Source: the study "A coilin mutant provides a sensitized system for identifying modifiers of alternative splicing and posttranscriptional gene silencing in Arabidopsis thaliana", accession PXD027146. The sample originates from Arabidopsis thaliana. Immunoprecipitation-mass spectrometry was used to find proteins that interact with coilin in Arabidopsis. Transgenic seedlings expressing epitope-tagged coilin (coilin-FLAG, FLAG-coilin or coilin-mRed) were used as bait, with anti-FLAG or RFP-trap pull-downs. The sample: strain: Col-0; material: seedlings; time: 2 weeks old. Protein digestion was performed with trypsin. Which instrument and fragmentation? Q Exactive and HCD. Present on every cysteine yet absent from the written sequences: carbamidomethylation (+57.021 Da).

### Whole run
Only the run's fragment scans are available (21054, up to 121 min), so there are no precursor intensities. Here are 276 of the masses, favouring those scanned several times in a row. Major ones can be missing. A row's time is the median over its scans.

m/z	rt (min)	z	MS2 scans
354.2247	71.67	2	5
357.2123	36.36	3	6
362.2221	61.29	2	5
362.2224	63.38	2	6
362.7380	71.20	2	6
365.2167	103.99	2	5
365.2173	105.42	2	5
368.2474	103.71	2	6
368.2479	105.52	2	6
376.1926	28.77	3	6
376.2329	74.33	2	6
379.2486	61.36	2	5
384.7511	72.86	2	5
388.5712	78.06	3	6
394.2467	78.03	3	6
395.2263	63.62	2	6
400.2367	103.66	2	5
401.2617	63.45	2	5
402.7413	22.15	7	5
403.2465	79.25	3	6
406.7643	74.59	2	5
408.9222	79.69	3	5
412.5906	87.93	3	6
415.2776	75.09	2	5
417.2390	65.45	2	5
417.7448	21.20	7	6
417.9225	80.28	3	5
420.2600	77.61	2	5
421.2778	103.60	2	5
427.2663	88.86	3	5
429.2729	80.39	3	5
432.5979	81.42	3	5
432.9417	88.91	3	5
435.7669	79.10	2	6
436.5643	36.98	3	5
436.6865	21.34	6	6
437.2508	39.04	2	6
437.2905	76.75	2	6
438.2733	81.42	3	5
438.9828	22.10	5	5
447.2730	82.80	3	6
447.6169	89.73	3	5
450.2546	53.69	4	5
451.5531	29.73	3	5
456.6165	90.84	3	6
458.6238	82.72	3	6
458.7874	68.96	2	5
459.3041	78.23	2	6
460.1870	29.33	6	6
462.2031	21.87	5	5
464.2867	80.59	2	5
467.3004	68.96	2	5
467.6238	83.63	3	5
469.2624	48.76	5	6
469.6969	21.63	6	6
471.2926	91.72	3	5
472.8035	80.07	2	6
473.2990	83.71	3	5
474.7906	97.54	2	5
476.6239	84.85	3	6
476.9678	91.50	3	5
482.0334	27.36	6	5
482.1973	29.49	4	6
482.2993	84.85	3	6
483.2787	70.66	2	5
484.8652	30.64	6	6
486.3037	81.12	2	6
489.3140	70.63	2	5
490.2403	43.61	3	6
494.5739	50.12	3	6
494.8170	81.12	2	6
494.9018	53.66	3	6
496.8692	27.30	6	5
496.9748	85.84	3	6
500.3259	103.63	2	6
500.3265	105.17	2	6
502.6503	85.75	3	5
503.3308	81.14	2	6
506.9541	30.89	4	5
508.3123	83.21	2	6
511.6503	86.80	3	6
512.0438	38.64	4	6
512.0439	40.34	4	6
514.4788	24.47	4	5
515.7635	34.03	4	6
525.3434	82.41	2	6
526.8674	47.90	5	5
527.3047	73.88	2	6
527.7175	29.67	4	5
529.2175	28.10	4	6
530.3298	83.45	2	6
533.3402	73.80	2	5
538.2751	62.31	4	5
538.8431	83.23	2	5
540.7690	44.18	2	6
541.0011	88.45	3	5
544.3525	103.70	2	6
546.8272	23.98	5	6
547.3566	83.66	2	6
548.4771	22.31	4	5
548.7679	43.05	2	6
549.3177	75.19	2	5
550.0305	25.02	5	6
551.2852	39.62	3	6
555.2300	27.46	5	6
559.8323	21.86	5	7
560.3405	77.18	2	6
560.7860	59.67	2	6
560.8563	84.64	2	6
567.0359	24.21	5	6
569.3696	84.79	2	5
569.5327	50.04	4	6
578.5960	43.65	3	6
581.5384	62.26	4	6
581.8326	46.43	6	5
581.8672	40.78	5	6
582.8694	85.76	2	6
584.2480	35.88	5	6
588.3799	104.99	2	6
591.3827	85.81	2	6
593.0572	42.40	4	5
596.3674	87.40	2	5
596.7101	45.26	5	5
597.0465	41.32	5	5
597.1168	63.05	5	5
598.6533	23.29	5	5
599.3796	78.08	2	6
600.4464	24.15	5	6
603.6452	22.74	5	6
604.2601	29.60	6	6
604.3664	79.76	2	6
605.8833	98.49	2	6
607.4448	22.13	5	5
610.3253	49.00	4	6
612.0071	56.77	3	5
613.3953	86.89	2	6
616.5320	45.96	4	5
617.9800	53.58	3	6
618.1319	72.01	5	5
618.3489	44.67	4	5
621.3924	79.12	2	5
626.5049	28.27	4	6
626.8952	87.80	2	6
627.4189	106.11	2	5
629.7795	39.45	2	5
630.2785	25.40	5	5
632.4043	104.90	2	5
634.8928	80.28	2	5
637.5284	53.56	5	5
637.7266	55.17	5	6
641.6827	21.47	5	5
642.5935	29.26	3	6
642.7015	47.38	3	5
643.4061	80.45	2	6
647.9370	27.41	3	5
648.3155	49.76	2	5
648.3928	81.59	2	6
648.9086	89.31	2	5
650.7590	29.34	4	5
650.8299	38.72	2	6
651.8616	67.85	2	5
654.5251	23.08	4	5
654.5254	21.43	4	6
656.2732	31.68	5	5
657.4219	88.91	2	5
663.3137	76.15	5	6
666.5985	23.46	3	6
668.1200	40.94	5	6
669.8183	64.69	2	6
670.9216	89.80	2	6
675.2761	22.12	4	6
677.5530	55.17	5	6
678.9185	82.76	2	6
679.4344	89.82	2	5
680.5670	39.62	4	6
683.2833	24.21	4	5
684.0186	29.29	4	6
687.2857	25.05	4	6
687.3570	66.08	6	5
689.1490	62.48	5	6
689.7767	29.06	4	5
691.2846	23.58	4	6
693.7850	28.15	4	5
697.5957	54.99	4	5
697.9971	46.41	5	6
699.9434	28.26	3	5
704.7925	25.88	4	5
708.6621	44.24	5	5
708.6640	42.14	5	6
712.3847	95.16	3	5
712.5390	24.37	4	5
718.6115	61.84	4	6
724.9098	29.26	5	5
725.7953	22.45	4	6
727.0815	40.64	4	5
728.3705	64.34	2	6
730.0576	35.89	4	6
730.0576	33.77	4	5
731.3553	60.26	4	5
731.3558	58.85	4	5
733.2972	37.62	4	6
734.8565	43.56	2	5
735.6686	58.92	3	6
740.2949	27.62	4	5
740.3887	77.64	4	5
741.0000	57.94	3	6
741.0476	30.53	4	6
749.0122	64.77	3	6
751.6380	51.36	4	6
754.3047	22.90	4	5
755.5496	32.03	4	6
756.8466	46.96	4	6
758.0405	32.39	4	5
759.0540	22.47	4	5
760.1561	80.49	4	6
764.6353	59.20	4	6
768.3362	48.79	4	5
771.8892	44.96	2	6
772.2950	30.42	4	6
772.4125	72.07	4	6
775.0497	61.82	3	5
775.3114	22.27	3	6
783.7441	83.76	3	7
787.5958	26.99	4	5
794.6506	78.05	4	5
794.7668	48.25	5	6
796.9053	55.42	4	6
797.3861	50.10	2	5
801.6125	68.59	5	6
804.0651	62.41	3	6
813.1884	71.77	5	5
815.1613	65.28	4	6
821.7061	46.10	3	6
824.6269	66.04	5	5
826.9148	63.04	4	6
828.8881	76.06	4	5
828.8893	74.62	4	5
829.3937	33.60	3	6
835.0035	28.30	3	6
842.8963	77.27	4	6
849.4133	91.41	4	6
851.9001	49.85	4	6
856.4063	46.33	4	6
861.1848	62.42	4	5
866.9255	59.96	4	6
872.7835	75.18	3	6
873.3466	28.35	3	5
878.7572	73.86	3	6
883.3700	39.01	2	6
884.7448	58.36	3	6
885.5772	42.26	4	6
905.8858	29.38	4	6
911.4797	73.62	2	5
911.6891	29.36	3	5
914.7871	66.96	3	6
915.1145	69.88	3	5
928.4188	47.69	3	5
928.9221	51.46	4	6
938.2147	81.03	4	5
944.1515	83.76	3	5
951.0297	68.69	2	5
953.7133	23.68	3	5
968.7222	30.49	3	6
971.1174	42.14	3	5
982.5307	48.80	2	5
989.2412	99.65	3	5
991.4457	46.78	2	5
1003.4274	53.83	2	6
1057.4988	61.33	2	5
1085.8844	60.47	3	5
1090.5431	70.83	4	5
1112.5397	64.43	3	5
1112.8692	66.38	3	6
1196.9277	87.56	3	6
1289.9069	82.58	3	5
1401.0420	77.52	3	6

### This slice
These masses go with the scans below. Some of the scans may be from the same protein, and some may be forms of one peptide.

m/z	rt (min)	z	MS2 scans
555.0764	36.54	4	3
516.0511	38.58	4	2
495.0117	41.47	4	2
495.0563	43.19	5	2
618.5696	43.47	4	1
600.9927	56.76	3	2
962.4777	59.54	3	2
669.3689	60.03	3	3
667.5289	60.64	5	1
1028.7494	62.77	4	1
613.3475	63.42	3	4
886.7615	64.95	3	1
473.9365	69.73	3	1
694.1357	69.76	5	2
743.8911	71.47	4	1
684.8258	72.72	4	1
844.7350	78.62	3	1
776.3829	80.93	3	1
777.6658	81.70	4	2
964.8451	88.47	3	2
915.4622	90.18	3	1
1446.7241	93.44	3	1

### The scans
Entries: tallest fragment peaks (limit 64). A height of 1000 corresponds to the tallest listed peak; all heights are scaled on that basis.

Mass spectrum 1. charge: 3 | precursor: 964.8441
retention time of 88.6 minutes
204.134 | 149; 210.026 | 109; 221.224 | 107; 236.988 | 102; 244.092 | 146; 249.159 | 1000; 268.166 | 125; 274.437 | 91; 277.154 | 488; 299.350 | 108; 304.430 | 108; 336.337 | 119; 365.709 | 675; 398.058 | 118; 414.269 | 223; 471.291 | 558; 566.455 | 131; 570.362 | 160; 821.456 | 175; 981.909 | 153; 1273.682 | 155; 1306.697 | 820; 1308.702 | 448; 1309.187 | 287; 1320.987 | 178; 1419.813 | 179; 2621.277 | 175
Best hit: YLAGDFVSLADLAHLPFTDYLVGPIGK 0.90
From: Glutathione S-transferase F9 (GSTF9, O80852)
Peak assignments: y2 at 204.134 | int. AGD at 244.092 | a2 at 249.159 | int. GPI at 268.166 | b2 at 277.154 | y4 at 414.269 | y5 at 471.291 | y6 at 570.362 | y12 at 1306.697 | y25++ at 1308.702

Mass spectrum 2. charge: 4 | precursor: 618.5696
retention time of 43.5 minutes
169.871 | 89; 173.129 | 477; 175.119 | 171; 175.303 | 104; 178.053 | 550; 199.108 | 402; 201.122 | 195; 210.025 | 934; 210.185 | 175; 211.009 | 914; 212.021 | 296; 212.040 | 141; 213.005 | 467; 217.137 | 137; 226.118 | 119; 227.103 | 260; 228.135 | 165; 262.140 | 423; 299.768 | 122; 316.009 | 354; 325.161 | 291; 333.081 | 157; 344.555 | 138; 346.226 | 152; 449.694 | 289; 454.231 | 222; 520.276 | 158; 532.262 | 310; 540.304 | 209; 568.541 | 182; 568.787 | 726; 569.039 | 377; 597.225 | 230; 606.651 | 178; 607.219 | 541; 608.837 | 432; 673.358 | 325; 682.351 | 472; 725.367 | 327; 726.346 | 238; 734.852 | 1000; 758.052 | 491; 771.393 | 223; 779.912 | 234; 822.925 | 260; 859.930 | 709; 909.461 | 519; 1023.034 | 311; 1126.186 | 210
Best hit: SIPEGAVVCNVEHHVGDRGVLAR 0.90
From: Large ribosomal subunit protein uL2z (RPL8A, P46286)
Peak assignments: a2 at 173.129 | y1 at 175.119 | b2 at 201.122 | int. GAV at 228.135 | int. PEGAV at 454.231 | y14+++ at 520.276 | y10++ at 540.304 | y21++++ at 568.541 | y16+++ at 606.651 | y11++ at 608.837 | y12++ at 673.358 | y19+++ at 682.351 | y20+++ at 725.367 | y14-NH3++ at 771.393 | y14++ at 779.912 | y15++ at 859.930 | y16++ at 909.461 | y19++ at 1023.034

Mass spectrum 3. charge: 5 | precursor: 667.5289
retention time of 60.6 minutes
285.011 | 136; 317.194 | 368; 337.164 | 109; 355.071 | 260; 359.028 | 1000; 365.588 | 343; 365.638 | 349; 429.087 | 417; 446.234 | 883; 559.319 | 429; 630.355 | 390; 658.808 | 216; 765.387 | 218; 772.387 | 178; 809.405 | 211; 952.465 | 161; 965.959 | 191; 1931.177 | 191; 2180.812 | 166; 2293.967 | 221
Best hit: KGVDEFPFCVHLVSWEKENVSSEALEAAR 0.60
From: Large ribosomal subunit protein uL16z (RPL10A, Q93VT9) (or a close relative), if the peptide is right
Peak assignments: y3 at 317.194 | y4 at 446.234 | y5 at 559.319 | y6 at 630.355 | b11++ at 658.808 | b16++ at 965.959

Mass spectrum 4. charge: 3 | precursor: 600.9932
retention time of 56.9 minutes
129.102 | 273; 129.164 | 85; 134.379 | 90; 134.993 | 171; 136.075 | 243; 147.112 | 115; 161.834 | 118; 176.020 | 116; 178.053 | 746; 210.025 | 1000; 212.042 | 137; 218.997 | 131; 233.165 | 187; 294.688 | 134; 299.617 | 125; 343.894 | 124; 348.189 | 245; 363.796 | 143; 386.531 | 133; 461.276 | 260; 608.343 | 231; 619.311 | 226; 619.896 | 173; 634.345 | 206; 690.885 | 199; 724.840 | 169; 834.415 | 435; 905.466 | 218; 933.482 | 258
Best hit: FIRSDSQVFLFLNSK 0.99
From: Large ribosomal subunit protein eL24z (RPL24A, Q42347) (or a close relative)
Peak assignments: y1-H2O at 129.102 | y1 at 147.112 | a2 at 233.165 | y3 at 348.189 | y4 at 461.276 | y5 at 608.343 | b7 at 834.415 | b8 at 933.482

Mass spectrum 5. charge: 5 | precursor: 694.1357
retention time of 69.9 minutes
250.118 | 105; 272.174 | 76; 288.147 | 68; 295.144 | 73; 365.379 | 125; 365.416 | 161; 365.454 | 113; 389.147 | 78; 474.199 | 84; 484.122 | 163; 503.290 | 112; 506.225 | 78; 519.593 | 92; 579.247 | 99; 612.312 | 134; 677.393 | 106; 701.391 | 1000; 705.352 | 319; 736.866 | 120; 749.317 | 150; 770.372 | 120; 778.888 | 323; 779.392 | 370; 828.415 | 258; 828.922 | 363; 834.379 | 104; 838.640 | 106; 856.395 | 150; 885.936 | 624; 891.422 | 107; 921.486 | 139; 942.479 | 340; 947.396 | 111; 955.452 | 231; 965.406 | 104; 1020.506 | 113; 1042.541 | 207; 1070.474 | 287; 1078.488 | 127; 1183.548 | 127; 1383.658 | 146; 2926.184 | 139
Best hit: VQYDPKECSFESLLDVFWNRHDPTTLNR 0.90
From: Peptide methionine sulfoxide reductase A4, chloroplastic (MSR4, P54150)
Peak assignments: y4 at 503.290 | b4 at 506.225 | y12+++ at 519.593 | y10++ at 612.312 | y6 at 701.391 | y11++ at 705.352 | y12-NH3++ at 770.372 | y12++ at 778.888 | y12++ M+1 at 779.392 | y13++ at 828.415 | y13++ M+1 at 828.922 | y14++ at 885.936 | y15++ at 942.479 | y23+++ at 955.452 | y17++ at 1042.541 | b22++ at 1383.658

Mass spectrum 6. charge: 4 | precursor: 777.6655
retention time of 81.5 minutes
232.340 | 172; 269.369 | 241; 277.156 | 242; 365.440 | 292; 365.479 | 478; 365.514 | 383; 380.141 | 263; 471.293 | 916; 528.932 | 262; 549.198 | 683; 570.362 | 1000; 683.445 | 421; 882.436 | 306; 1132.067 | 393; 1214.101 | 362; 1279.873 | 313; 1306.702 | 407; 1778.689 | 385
Compared with scan 1, this peptide measures about 215.12 Da heavier. Recurring here: that scan's y5, y6 and y12.
Best hit: SKYLAGDFVSLADLAHLPFTDYLVGPIGK 0.60
From: Glutathione S-transferase F9 (GSTF9, O80852), if the peptide is right
Peak assignments: int. YL at 277.156 | y5 at 471.293 | y6 at 570.362 | y7 at 683.445 | b8 at 882.436 | y12 at 1306.702

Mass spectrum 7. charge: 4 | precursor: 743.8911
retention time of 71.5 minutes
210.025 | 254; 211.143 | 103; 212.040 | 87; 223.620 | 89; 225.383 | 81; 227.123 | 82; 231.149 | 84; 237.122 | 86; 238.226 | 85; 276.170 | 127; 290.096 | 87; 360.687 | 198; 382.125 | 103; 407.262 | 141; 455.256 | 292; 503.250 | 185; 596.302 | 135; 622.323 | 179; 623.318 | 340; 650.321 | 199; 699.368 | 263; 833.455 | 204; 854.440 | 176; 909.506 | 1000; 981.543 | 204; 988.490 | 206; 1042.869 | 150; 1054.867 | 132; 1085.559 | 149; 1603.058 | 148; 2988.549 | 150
Best hit: FKAEFPIFDKVDVNGPSTAPIYEFLK 0.90
From: Phospholipid hydroperoxide glutathione peroxidase 1, chloroplastic (GPX1, P52032)
Peak assignments: int. PI at 211.143 | b2 at 276.170 | b6++ at 360.687 | y3 at 407.262 | y7++ at 455.256 | int. PIYE at 503.250 | b5 at 623.318 | int. PIYEF at 650.321 | y5 at 699.368 | b7 at 833.455 | b15++ at 854.440 | y7 at 909.506 | b18-NH3++ at 988.490

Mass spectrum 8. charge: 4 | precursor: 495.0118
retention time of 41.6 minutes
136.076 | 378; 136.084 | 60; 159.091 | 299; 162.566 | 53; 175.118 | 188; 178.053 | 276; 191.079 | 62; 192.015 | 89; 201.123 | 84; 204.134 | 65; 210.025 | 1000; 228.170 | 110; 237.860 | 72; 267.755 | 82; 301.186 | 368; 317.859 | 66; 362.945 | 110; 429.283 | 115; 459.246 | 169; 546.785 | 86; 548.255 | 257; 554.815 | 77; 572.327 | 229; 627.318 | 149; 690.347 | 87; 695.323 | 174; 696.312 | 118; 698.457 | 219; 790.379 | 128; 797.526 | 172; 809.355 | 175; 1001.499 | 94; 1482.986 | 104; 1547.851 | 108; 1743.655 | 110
Best hit: MGSGKGSPEYWVAVVKPGK 0.90
From: Large ribosomal subunit protein uL16c (rpl16, P56793)
Peak assignments: Y immonium at 136.076 | W immonium at 159.091 | y2 at 204.134 | y3 at 301.186 | y4 at 429.283 | y7 at 698.457 | y8 at 797.526

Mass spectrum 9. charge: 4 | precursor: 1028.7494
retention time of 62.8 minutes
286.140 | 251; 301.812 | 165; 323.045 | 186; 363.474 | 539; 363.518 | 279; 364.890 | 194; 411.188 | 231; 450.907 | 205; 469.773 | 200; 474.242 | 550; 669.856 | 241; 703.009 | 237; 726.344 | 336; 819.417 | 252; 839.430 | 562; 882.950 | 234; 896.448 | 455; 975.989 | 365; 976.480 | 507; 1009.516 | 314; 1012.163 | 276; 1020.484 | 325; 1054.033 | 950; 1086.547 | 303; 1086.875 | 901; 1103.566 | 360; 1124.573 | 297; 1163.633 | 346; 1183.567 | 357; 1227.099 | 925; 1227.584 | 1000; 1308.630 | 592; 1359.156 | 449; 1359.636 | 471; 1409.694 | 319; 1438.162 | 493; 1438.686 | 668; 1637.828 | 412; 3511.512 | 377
Best hit: [+42.0106]-SGKGEGPAIGIDLGTTYSCVGVWQHDRVEIIANDQGNR 0.90
From: Heat shock 70 kDa protein 1 (HSP70-1, P22953)
Peak assignments: y5-H2O++ at 286.140 | y4 at 474.242 | y18+++ at 703.009 | b8 at 726.344 | b9 at 839.430 | y15++ at 882.950 | b10 at 896.448 | y16++ at 975.989 | b11 at 1009.516 | y18++ at 1054.033 | y19++ at 1103.566 | b12 at 1124.573 | y20++ at 1183.567 | y21++ at 1227.099 | y22++ at 1308.630 | y23++ at 1359.156 | y24++ at 1409.694 | y25++ at 1438.162

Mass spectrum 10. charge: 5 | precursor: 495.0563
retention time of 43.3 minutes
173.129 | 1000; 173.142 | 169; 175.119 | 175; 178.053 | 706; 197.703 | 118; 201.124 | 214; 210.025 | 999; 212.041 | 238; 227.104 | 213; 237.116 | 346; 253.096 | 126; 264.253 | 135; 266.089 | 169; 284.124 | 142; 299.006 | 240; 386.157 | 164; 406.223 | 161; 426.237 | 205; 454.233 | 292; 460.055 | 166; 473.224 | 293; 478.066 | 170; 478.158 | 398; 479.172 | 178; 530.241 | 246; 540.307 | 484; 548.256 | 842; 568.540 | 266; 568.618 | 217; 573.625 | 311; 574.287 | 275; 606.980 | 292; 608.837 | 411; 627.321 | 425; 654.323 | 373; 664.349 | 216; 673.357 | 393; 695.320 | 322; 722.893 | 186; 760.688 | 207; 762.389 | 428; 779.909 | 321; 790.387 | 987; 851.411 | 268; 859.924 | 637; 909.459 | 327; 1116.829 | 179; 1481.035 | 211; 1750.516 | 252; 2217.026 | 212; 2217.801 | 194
Same neutral mass as scan 2, at another charge and at about the same time. Shared peaks include scan 2's b2, y1, y10++, y11++, y12++, y14++, y15++ and y16++.
Best hit: SIPEGAVVCNVEHHVGDRGVLAR 0.90
From: Large ribosomal subunit protein uL2z (RPL8A, P46286)
Peak assignments: a2 at 173.129 | y1 at 175.119 | b2 at 201.124 | int. PEG at 284.124 | y11+++ at 406.223 | y10++ at 540.307 | y15+++ at 573.625 | y11++ at 608.837 | y12-H2O++ at 664.349 | y12++ at 673.357 | y13++ at 722.893 | y14++ at 779.909 | y15-NH3++ at 851.411 | y15++ at 859.924 | y16++ at 909.459

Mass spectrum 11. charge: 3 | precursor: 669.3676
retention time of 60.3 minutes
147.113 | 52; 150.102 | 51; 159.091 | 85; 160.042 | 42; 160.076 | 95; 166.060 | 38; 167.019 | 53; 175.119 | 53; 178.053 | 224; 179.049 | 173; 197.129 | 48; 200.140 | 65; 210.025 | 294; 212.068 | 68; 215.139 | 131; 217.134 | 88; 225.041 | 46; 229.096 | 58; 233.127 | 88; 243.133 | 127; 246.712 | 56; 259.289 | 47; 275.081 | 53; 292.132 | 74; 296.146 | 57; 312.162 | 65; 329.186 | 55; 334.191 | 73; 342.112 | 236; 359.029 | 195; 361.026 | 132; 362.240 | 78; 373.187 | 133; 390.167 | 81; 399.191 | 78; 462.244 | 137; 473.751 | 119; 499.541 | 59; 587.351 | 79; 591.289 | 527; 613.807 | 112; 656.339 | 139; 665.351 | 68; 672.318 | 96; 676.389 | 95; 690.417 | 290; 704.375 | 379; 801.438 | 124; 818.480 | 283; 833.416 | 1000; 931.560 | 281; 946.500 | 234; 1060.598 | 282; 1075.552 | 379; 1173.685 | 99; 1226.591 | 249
Best hit: YVVSLWRRLSNVAGETR 0.75
From: DUF7906 domain-containing protein (AXX17_At5g57430, A0A178UTU7), if the peptide is right
Peak assignments: W immonium at 159.091 | y1 at 175.119 | y9++ at 473.751 | b9++ at 587.351 | b14++ at 801.438 | y8 at 833.416 | y9 at 946.500 | b8 at 1060.598 | b9 at 1173.685

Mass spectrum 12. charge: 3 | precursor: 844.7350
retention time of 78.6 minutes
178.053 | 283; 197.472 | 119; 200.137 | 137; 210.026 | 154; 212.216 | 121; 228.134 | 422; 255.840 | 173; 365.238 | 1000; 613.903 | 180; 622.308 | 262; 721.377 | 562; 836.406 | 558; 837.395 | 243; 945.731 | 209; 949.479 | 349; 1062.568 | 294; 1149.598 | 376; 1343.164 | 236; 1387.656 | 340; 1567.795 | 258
Best hit: VQYDPKECSFESLLDVFWNR 0.90
From: Peptide methionine sulfoxide reductase A4, chloroplastic (MSR4, P54150)
Peak assignments: a2 at 200.137 | b2 at 228.134 | y4 at 622.308 | y5 at 721.377 | y6 at 836.406 | y7 at 949.479 | y8 at 1062.568 | y9 at 1149.598

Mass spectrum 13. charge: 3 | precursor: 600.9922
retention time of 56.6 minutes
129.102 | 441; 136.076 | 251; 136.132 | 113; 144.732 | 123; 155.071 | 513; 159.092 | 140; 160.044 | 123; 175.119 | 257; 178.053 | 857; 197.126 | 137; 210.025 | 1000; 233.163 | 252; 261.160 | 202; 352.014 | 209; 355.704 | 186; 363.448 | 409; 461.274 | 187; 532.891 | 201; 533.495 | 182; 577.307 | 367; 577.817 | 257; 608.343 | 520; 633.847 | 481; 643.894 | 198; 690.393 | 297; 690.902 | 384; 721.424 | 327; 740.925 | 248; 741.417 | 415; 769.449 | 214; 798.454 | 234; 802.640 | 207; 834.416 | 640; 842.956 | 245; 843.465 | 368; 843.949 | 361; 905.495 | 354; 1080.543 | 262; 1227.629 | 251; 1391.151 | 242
The same precursor as scan 4 and at about the same time. Shared peaks include scan 4's b7, y4 and y5.
Best hit: FIRSDSQVFLFLNSK 0.90
From: Large ribosomal subunit protein eL24z (RPL24A, Q42347) (or a close relative)
Peak assignments: y1-H2O at 129.102 | a2 at 233.163 | b2 at 261.160 | y4 at 461.274 | y5 at 608.343 | y6 at 721.424 | b7 at 834.416 | b9 at 1080.543

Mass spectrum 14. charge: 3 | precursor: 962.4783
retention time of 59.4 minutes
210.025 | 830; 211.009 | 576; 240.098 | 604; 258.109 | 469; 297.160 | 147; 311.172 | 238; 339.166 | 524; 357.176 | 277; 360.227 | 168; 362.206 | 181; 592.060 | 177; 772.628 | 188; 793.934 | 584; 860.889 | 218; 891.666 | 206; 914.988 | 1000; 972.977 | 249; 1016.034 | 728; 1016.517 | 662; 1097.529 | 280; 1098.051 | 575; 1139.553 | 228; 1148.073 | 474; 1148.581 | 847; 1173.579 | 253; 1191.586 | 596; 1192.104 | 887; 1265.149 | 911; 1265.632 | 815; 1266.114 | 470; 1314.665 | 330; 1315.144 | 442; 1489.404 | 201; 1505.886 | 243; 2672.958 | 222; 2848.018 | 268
Best hit: EQVFSTYSDNQPGVLIQVYEGERAR 0.90
From: Heat shock 70 kDa protein 1 (HSP70-1, P22953) (or a close relative)
Peak assignments: b2-H2O at 240.098 | b2 at 258.109 | b3-H2O at 339.166 | b3 at 357.176 | y14++ at 793.934 | y16++ at 914.988 | y20-NH3++ at 1139.553 | y20++ at 1148.073 | y20++ M+1 at 1148.581 | y21++ at 1191.586 | y23++ at 1314.665

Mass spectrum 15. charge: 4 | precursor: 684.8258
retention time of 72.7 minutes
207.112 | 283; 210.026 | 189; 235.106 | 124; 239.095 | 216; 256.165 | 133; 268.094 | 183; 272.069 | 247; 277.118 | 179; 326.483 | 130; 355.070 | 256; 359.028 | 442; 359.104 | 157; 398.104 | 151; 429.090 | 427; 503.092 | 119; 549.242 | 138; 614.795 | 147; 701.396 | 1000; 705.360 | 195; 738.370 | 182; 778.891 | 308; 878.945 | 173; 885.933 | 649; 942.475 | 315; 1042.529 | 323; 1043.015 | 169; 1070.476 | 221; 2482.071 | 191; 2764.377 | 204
Against scan 5, the neutral mass is about 730.37 Da lighter. Shared peaks include scan 5's y6, y11++, y12++, y14++, y15++ and y17++.
Best hit: ECSFESLLDVFWNRHDPTTLNR 0.90
From: Peptide methionine sulfoxide reductase A4, chloroplastic (MSR4, P54150)
Peak assignments: int. SF-CO at 207.112 | int. SF at 235.106 | b2-H2O at 272.069 | int. FE at 277.118 | b3-H2O at 359.104 | y6 at 701.396 | y11++ at 705.360 | y18+++ at 738.370 | y12++ at 778.891 | y14++ at 885.933 | y15++ at 942.475 | y17++ at 1042.529

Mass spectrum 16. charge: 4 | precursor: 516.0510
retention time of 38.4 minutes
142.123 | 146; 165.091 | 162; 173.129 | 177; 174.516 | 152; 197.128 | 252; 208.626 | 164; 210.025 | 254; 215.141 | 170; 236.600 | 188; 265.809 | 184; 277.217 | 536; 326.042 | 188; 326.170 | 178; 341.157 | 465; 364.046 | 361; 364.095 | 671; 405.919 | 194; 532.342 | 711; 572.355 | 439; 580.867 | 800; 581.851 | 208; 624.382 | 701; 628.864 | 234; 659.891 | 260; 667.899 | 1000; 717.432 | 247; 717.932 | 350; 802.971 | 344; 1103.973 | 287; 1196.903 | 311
Best hit: ITELGNVSSPPSKIPLRPR 0.90
From: F18O14.25 (Q9LN45)
Peak assignments: b2-H2O at 197.128 | b2 at 215.141 | b3-H2O at 326.170 | y9++ at 532.342 | y10-NH3++ at 572.355 | y10++ at 580.867 | y11++ at 624.382 | y12++ at 667.899 | y13++ at 717.432 | y13++ M+1 at 717.932 | y15++ at 802.971

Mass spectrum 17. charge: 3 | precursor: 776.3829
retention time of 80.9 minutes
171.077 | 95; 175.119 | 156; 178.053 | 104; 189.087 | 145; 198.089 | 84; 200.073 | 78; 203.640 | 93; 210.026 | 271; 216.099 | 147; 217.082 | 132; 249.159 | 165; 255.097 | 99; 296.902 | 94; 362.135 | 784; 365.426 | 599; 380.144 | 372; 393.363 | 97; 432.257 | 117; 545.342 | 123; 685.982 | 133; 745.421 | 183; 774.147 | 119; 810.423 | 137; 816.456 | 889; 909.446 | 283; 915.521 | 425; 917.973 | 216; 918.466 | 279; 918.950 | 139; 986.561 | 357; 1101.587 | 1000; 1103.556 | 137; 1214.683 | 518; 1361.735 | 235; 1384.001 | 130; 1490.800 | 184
Best hit: DTYLNTEEFIDAVAAELKER 0.99
From: Cytosolic isocitrate dehydrogenase [NADP] (CICDH, Q9SRZ6)
Peak assignments: y1 at 175.119 | a2 at 189.087 | int. NT-H2O at 198.089 | int. NT at 216.099 | b2 at 217.082 | b3-H2O at 362.135 | b3 at 380.144 | y3 at 432.257 | y4 at 545.342 | y6 at 745.421 | y14++ at 810.423 | y7 at 816.456 | y16-NH3++ at 909.446 | y8 at 915.521 | y16++ at 917.973 | y9 at 986.561 | y10 at 1101.587 | y11 at 1214.683 | y12 at 1361.735 | y13 at 1490.800

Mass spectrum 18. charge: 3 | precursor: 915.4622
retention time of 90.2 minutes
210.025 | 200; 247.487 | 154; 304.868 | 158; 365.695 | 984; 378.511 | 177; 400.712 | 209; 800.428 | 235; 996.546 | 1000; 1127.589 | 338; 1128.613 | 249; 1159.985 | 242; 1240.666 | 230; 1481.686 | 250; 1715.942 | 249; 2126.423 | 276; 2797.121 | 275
Best hit: MVMPGDNVTAVFELIMPVPLETGQR 0.60
From: Elongation factor Tu, mitochondrial (TUFA, Q9ZT91), if the peptide is right
Peak assignments: y7++ at 400.712 | y7 at 800.428 | y9 at 996.546 | y10 at 1127.589 | y11 at 1240.666

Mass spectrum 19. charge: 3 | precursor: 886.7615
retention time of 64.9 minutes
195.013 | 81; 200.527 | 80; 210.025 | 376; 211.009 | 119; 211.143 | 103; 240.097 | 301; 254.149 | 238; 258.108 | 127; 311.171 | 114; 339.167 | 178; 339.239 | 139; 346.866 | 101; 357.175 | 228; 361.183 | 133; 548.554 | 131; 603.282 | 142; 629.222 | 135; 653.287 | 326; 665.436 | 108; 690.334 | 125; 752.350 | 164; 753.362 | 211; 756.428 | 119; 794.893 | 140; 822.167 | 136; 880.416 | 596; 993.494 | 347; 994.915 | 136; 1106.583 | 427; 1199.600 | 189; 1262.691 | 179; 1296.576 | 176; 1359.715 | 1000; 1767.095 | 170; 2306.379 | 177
Best hit: EQVFSTYSDNQPGVLIQVYEGER 0.90
From: Heat shock 70 kDa protein 1 (HSP70-1, P22953) (or a close relative)
Peak assignments: b2-H2O at 240.097 | int. PGV at 254.149 | b2 at 258.108 | b3-H2O at 339.167 | b3 at 357.175 | y3 at 361.183 | y5 at 653.287 | y6 at 752.350 | y7 at 880.416 | y8 at 993.494 | y9 at 1106.583 | y11 at 1262.691 | y12 at 1359.715

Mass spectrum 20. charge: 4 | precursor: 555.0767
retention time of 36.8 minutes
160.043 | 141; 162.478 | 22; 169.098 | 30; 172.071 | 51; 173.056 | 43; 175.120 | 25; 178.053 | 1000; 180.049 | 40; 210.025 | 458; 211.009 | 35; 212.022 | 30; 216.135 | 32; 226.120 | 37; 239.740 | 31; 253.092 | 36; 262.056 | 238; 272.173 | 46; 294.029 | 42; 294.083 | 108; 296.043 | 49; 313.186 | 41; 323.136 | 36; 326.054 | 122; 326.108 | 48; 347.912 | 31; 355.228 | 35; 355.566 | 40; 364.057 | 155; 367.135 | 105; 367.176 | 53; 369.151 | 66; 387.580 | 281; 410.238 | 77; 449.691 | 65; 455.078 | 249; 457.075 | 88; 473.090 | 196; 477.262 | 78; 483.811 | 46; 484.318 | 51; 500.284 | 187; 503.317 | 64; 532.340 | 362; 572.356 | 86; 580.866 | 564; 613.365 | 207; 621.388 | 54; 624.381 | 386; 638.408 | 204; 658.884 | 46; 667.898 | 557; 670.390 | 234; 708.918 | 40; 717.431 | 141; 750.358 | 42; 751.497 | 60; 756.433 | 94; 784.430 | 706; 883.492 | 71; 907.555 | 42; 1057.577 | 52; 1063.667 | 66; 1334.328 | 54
Against scan 16, the neutral mass is about 156.10 Da heavier. Recurring here: scan 16's y9++, y10++, y11++, y12++ and y13++.
Best hit: RITELGNVSSPPSKIPLRPR 0.99
From: F18O14.25 (Q9LN45)
Peak assignments: int. GN at 172.071 | y1 at 175.120 | int. SK at 216.135 | y2 at 272.173 | int. PSK at 313.186 | y9+++ at 355.228 | y9+++ M+1 at 355.566 | y10+++ at 387.580 | int. PPSK at 410.238 | b9-NH3++ at 477.262 | y8++ at 483.811 | b4 at 500.284 | y9++ at 532.340 | y10-NH3++ at 572.356 | y10++ at 580.866 | b5 at 613.365 | y5-NH3 at 621.388 | y11++ at 624.381 | y5 at 638.408 | y12++ at 667.898 | b6 at 670.390 | y13-NH3++ at 708.918 | y13++ at 717.431 | y6 at 751.497 | a7 at 756.433 | b7 at 784.430 | b8 at 883.492 | y9 at 1063.667

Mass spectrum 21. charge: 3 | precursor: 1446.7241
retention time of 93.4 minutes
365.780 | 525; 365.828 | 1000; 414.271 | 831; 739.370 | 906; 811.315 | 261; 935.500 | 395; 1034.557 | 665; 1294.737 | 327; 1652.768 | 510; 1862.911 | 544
Best hit: AAIRDPDPVVFLENELLYGESFPISEEALDSSFCLPIGK 0.60
From: Pyruvate dehydrogenase E1 component subunit beta-1, mitochondrial (PDH2, Q38799), if the peptide is right
Peak assignments: y4 at 414.271 | b7 at 739.370 | b9 at 935.500 | b10 at 1034.557 | b12 at 1294.737 | y15 at 1652.768 | y17 at 1862.911

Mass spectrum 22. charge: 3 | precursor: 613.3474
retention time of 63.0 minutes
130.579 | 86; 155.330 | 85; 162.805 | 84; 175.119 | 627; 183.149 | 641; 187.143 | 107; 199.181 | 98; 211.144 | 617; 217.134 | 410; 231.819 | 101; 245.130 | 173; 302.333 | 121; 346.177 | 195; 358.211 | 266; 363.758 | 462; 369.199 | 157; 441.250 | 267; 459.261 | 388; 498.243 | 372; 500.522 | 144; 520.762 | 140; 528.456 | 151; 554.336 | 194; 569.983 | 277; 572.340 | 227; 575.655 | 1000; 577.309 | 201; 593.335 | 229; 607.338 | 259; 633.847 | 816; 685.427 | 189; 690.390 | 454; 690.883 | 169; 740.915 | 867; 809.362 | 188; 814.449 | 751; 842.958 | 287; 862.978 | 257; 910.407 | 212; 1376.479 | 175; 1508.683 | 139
Best hit: unidentified

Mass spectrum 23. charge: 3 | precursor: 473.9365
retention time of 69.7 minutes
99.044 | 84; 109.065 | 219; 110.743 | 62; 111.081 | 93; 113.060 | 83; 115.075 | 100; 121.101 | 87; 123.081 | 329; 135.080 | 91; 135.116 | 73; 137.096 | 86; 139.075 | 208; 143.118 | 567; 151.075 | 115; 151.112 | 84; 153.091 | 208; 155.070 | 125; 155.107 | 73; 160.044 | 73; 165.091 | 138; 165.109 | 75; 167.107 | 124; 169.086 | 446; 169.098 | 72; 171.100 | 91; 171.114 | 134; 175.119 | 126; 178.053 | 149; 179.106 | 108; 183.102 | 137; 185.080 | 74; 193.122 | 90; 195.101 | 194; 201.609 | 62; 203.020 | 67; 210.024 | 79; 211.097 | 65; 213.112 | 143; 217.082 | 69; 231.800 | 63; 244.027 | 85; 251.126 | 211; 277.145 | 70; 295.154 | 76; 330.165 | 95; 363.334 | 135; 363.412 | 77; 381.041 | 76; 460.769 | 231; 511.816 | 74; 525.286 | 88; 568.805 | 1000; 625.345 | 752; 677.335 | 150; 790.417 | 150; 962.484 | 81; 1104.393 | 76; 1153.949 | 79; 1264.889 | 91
Best hit: GLISEIISRFER 0.90
From: Nucleoside diphosphate kinase III, chloroplastic/mitochondrial (NDPK3, O49203)
Peak assignments: a2 at 143.118 | b2 at 171.114 | y1 at 175.119 | int. ISE at 330.165 | y7++ at 460.769 | y8++ at 525.286 | y9++ at 568.805 | y10++ at 625.345 | y5-NH3 at 677.335 | y6-NH3 at 790.417

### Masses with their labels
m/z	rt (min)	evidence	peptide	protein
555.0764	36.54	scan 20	RITELGNVSSPPSKIPLRPR	F18O14.25 (Q9LN45)
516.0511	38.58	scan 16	ITELGNVSSPPSKIPLRPR	F18O14.25 (Q9LN45)
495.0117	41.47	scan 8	MGSGKGSPEYWVAVVKPGK	rpl16
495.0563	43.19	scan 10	SIPEGAVVCNVEHHVGDRGVLAR	RPL8A
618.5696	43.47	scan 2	SIPEGAVVCNVEHHVGDRGVLAR	RPL8A
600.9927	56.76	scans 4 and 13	FIRSDSQVFLFLNSK	RPL24A (or a close relative)
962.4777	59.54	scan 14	EQVFSTYSDNQPGVLIQVYEGERAR	HSP70-1 (or a close relative)
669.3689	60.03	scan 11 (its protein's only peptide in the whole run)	YVVSLWRRLSNVAGETR (uncertain)	DUF7906 domain-containing protein (A0A178UTU7), if the peptide is right (rests on one peptide)
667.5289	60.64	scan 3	KGVDEFPFCVHLVSWEKENVSSEALEAAR (uncertain)	RPL10A (or a close relative), if the peptide is right
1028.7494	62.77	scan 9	[+42.0106]-SGKGEGPAIGIDLGTTYSCVGVWQHDRVEIIANDQGNR	HSP70-1
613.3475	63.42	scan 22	unknown	-
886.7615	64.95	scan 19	EQVFSTYSDNQPGVLIQVYEGER	HSP70-1 (or a close relative)
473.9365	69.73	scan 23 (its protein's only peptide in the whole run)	GLISEIISRFER	NDPK3 (rests on one peptide)
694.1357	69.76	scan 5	VQYDPKECSFESLLDVFWNRHDPTTLNR	MSR4
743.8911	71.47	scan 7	FKAEFPIFDKVDVNGPSTAPIYEFLK	GPX1
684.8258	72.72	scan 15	ECSFESLLDVFWNRHDPTTLNR	MSR4
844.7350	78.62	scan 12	VQYDPKECSFESLLDVFWNR	MSR4
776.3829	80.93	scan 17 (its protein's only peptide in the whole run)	DTYLNTEEFIDAVAAELKER	CICDH (rests on one peptide)
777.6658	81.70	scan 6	SKYLAGDFVSLADLAHLPFTDYLVGPIGK (uncertain)	GSTF9, if the peptide is right
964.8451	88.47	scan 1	YLAGDFVSLADLAHLPFTDYLVGPIGK	GSTF9
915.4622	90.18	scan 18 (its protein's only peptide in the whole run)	MVMPGDNVTAVFELIMPVPLETGQR (uncertain)	TUFA, if the peptide is right (rests on one peptide)
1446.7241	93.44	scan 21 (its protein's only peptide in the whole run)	AAIRDPDPVVFLENELLYGESFPISEEALDSSFCLPIGK (uncertain)	PDH2, if the peptide is right (rests on one peptide)

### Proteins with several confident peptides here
- Scans 5, 12 and 15: 3 peptides of Peptide methionine sulfoxide reductase A4, chloroplastic (MSR4, P54150). These scans cover residues 147-174 of its 258 residues.
- Scans 9, 14 and 19: 3 peptides of Heat shock 70 kDa protein 1 (HSP70-1, P22953). These scans cover residues 2-39 and 431-455 of its 651 residues. 2 of the peptides could also come from a close relative.
- Scans 16 and 20: 2 peptides of F18O14.25 (Q9LN45). These scans cover residues 56-75 of its 1314 residues.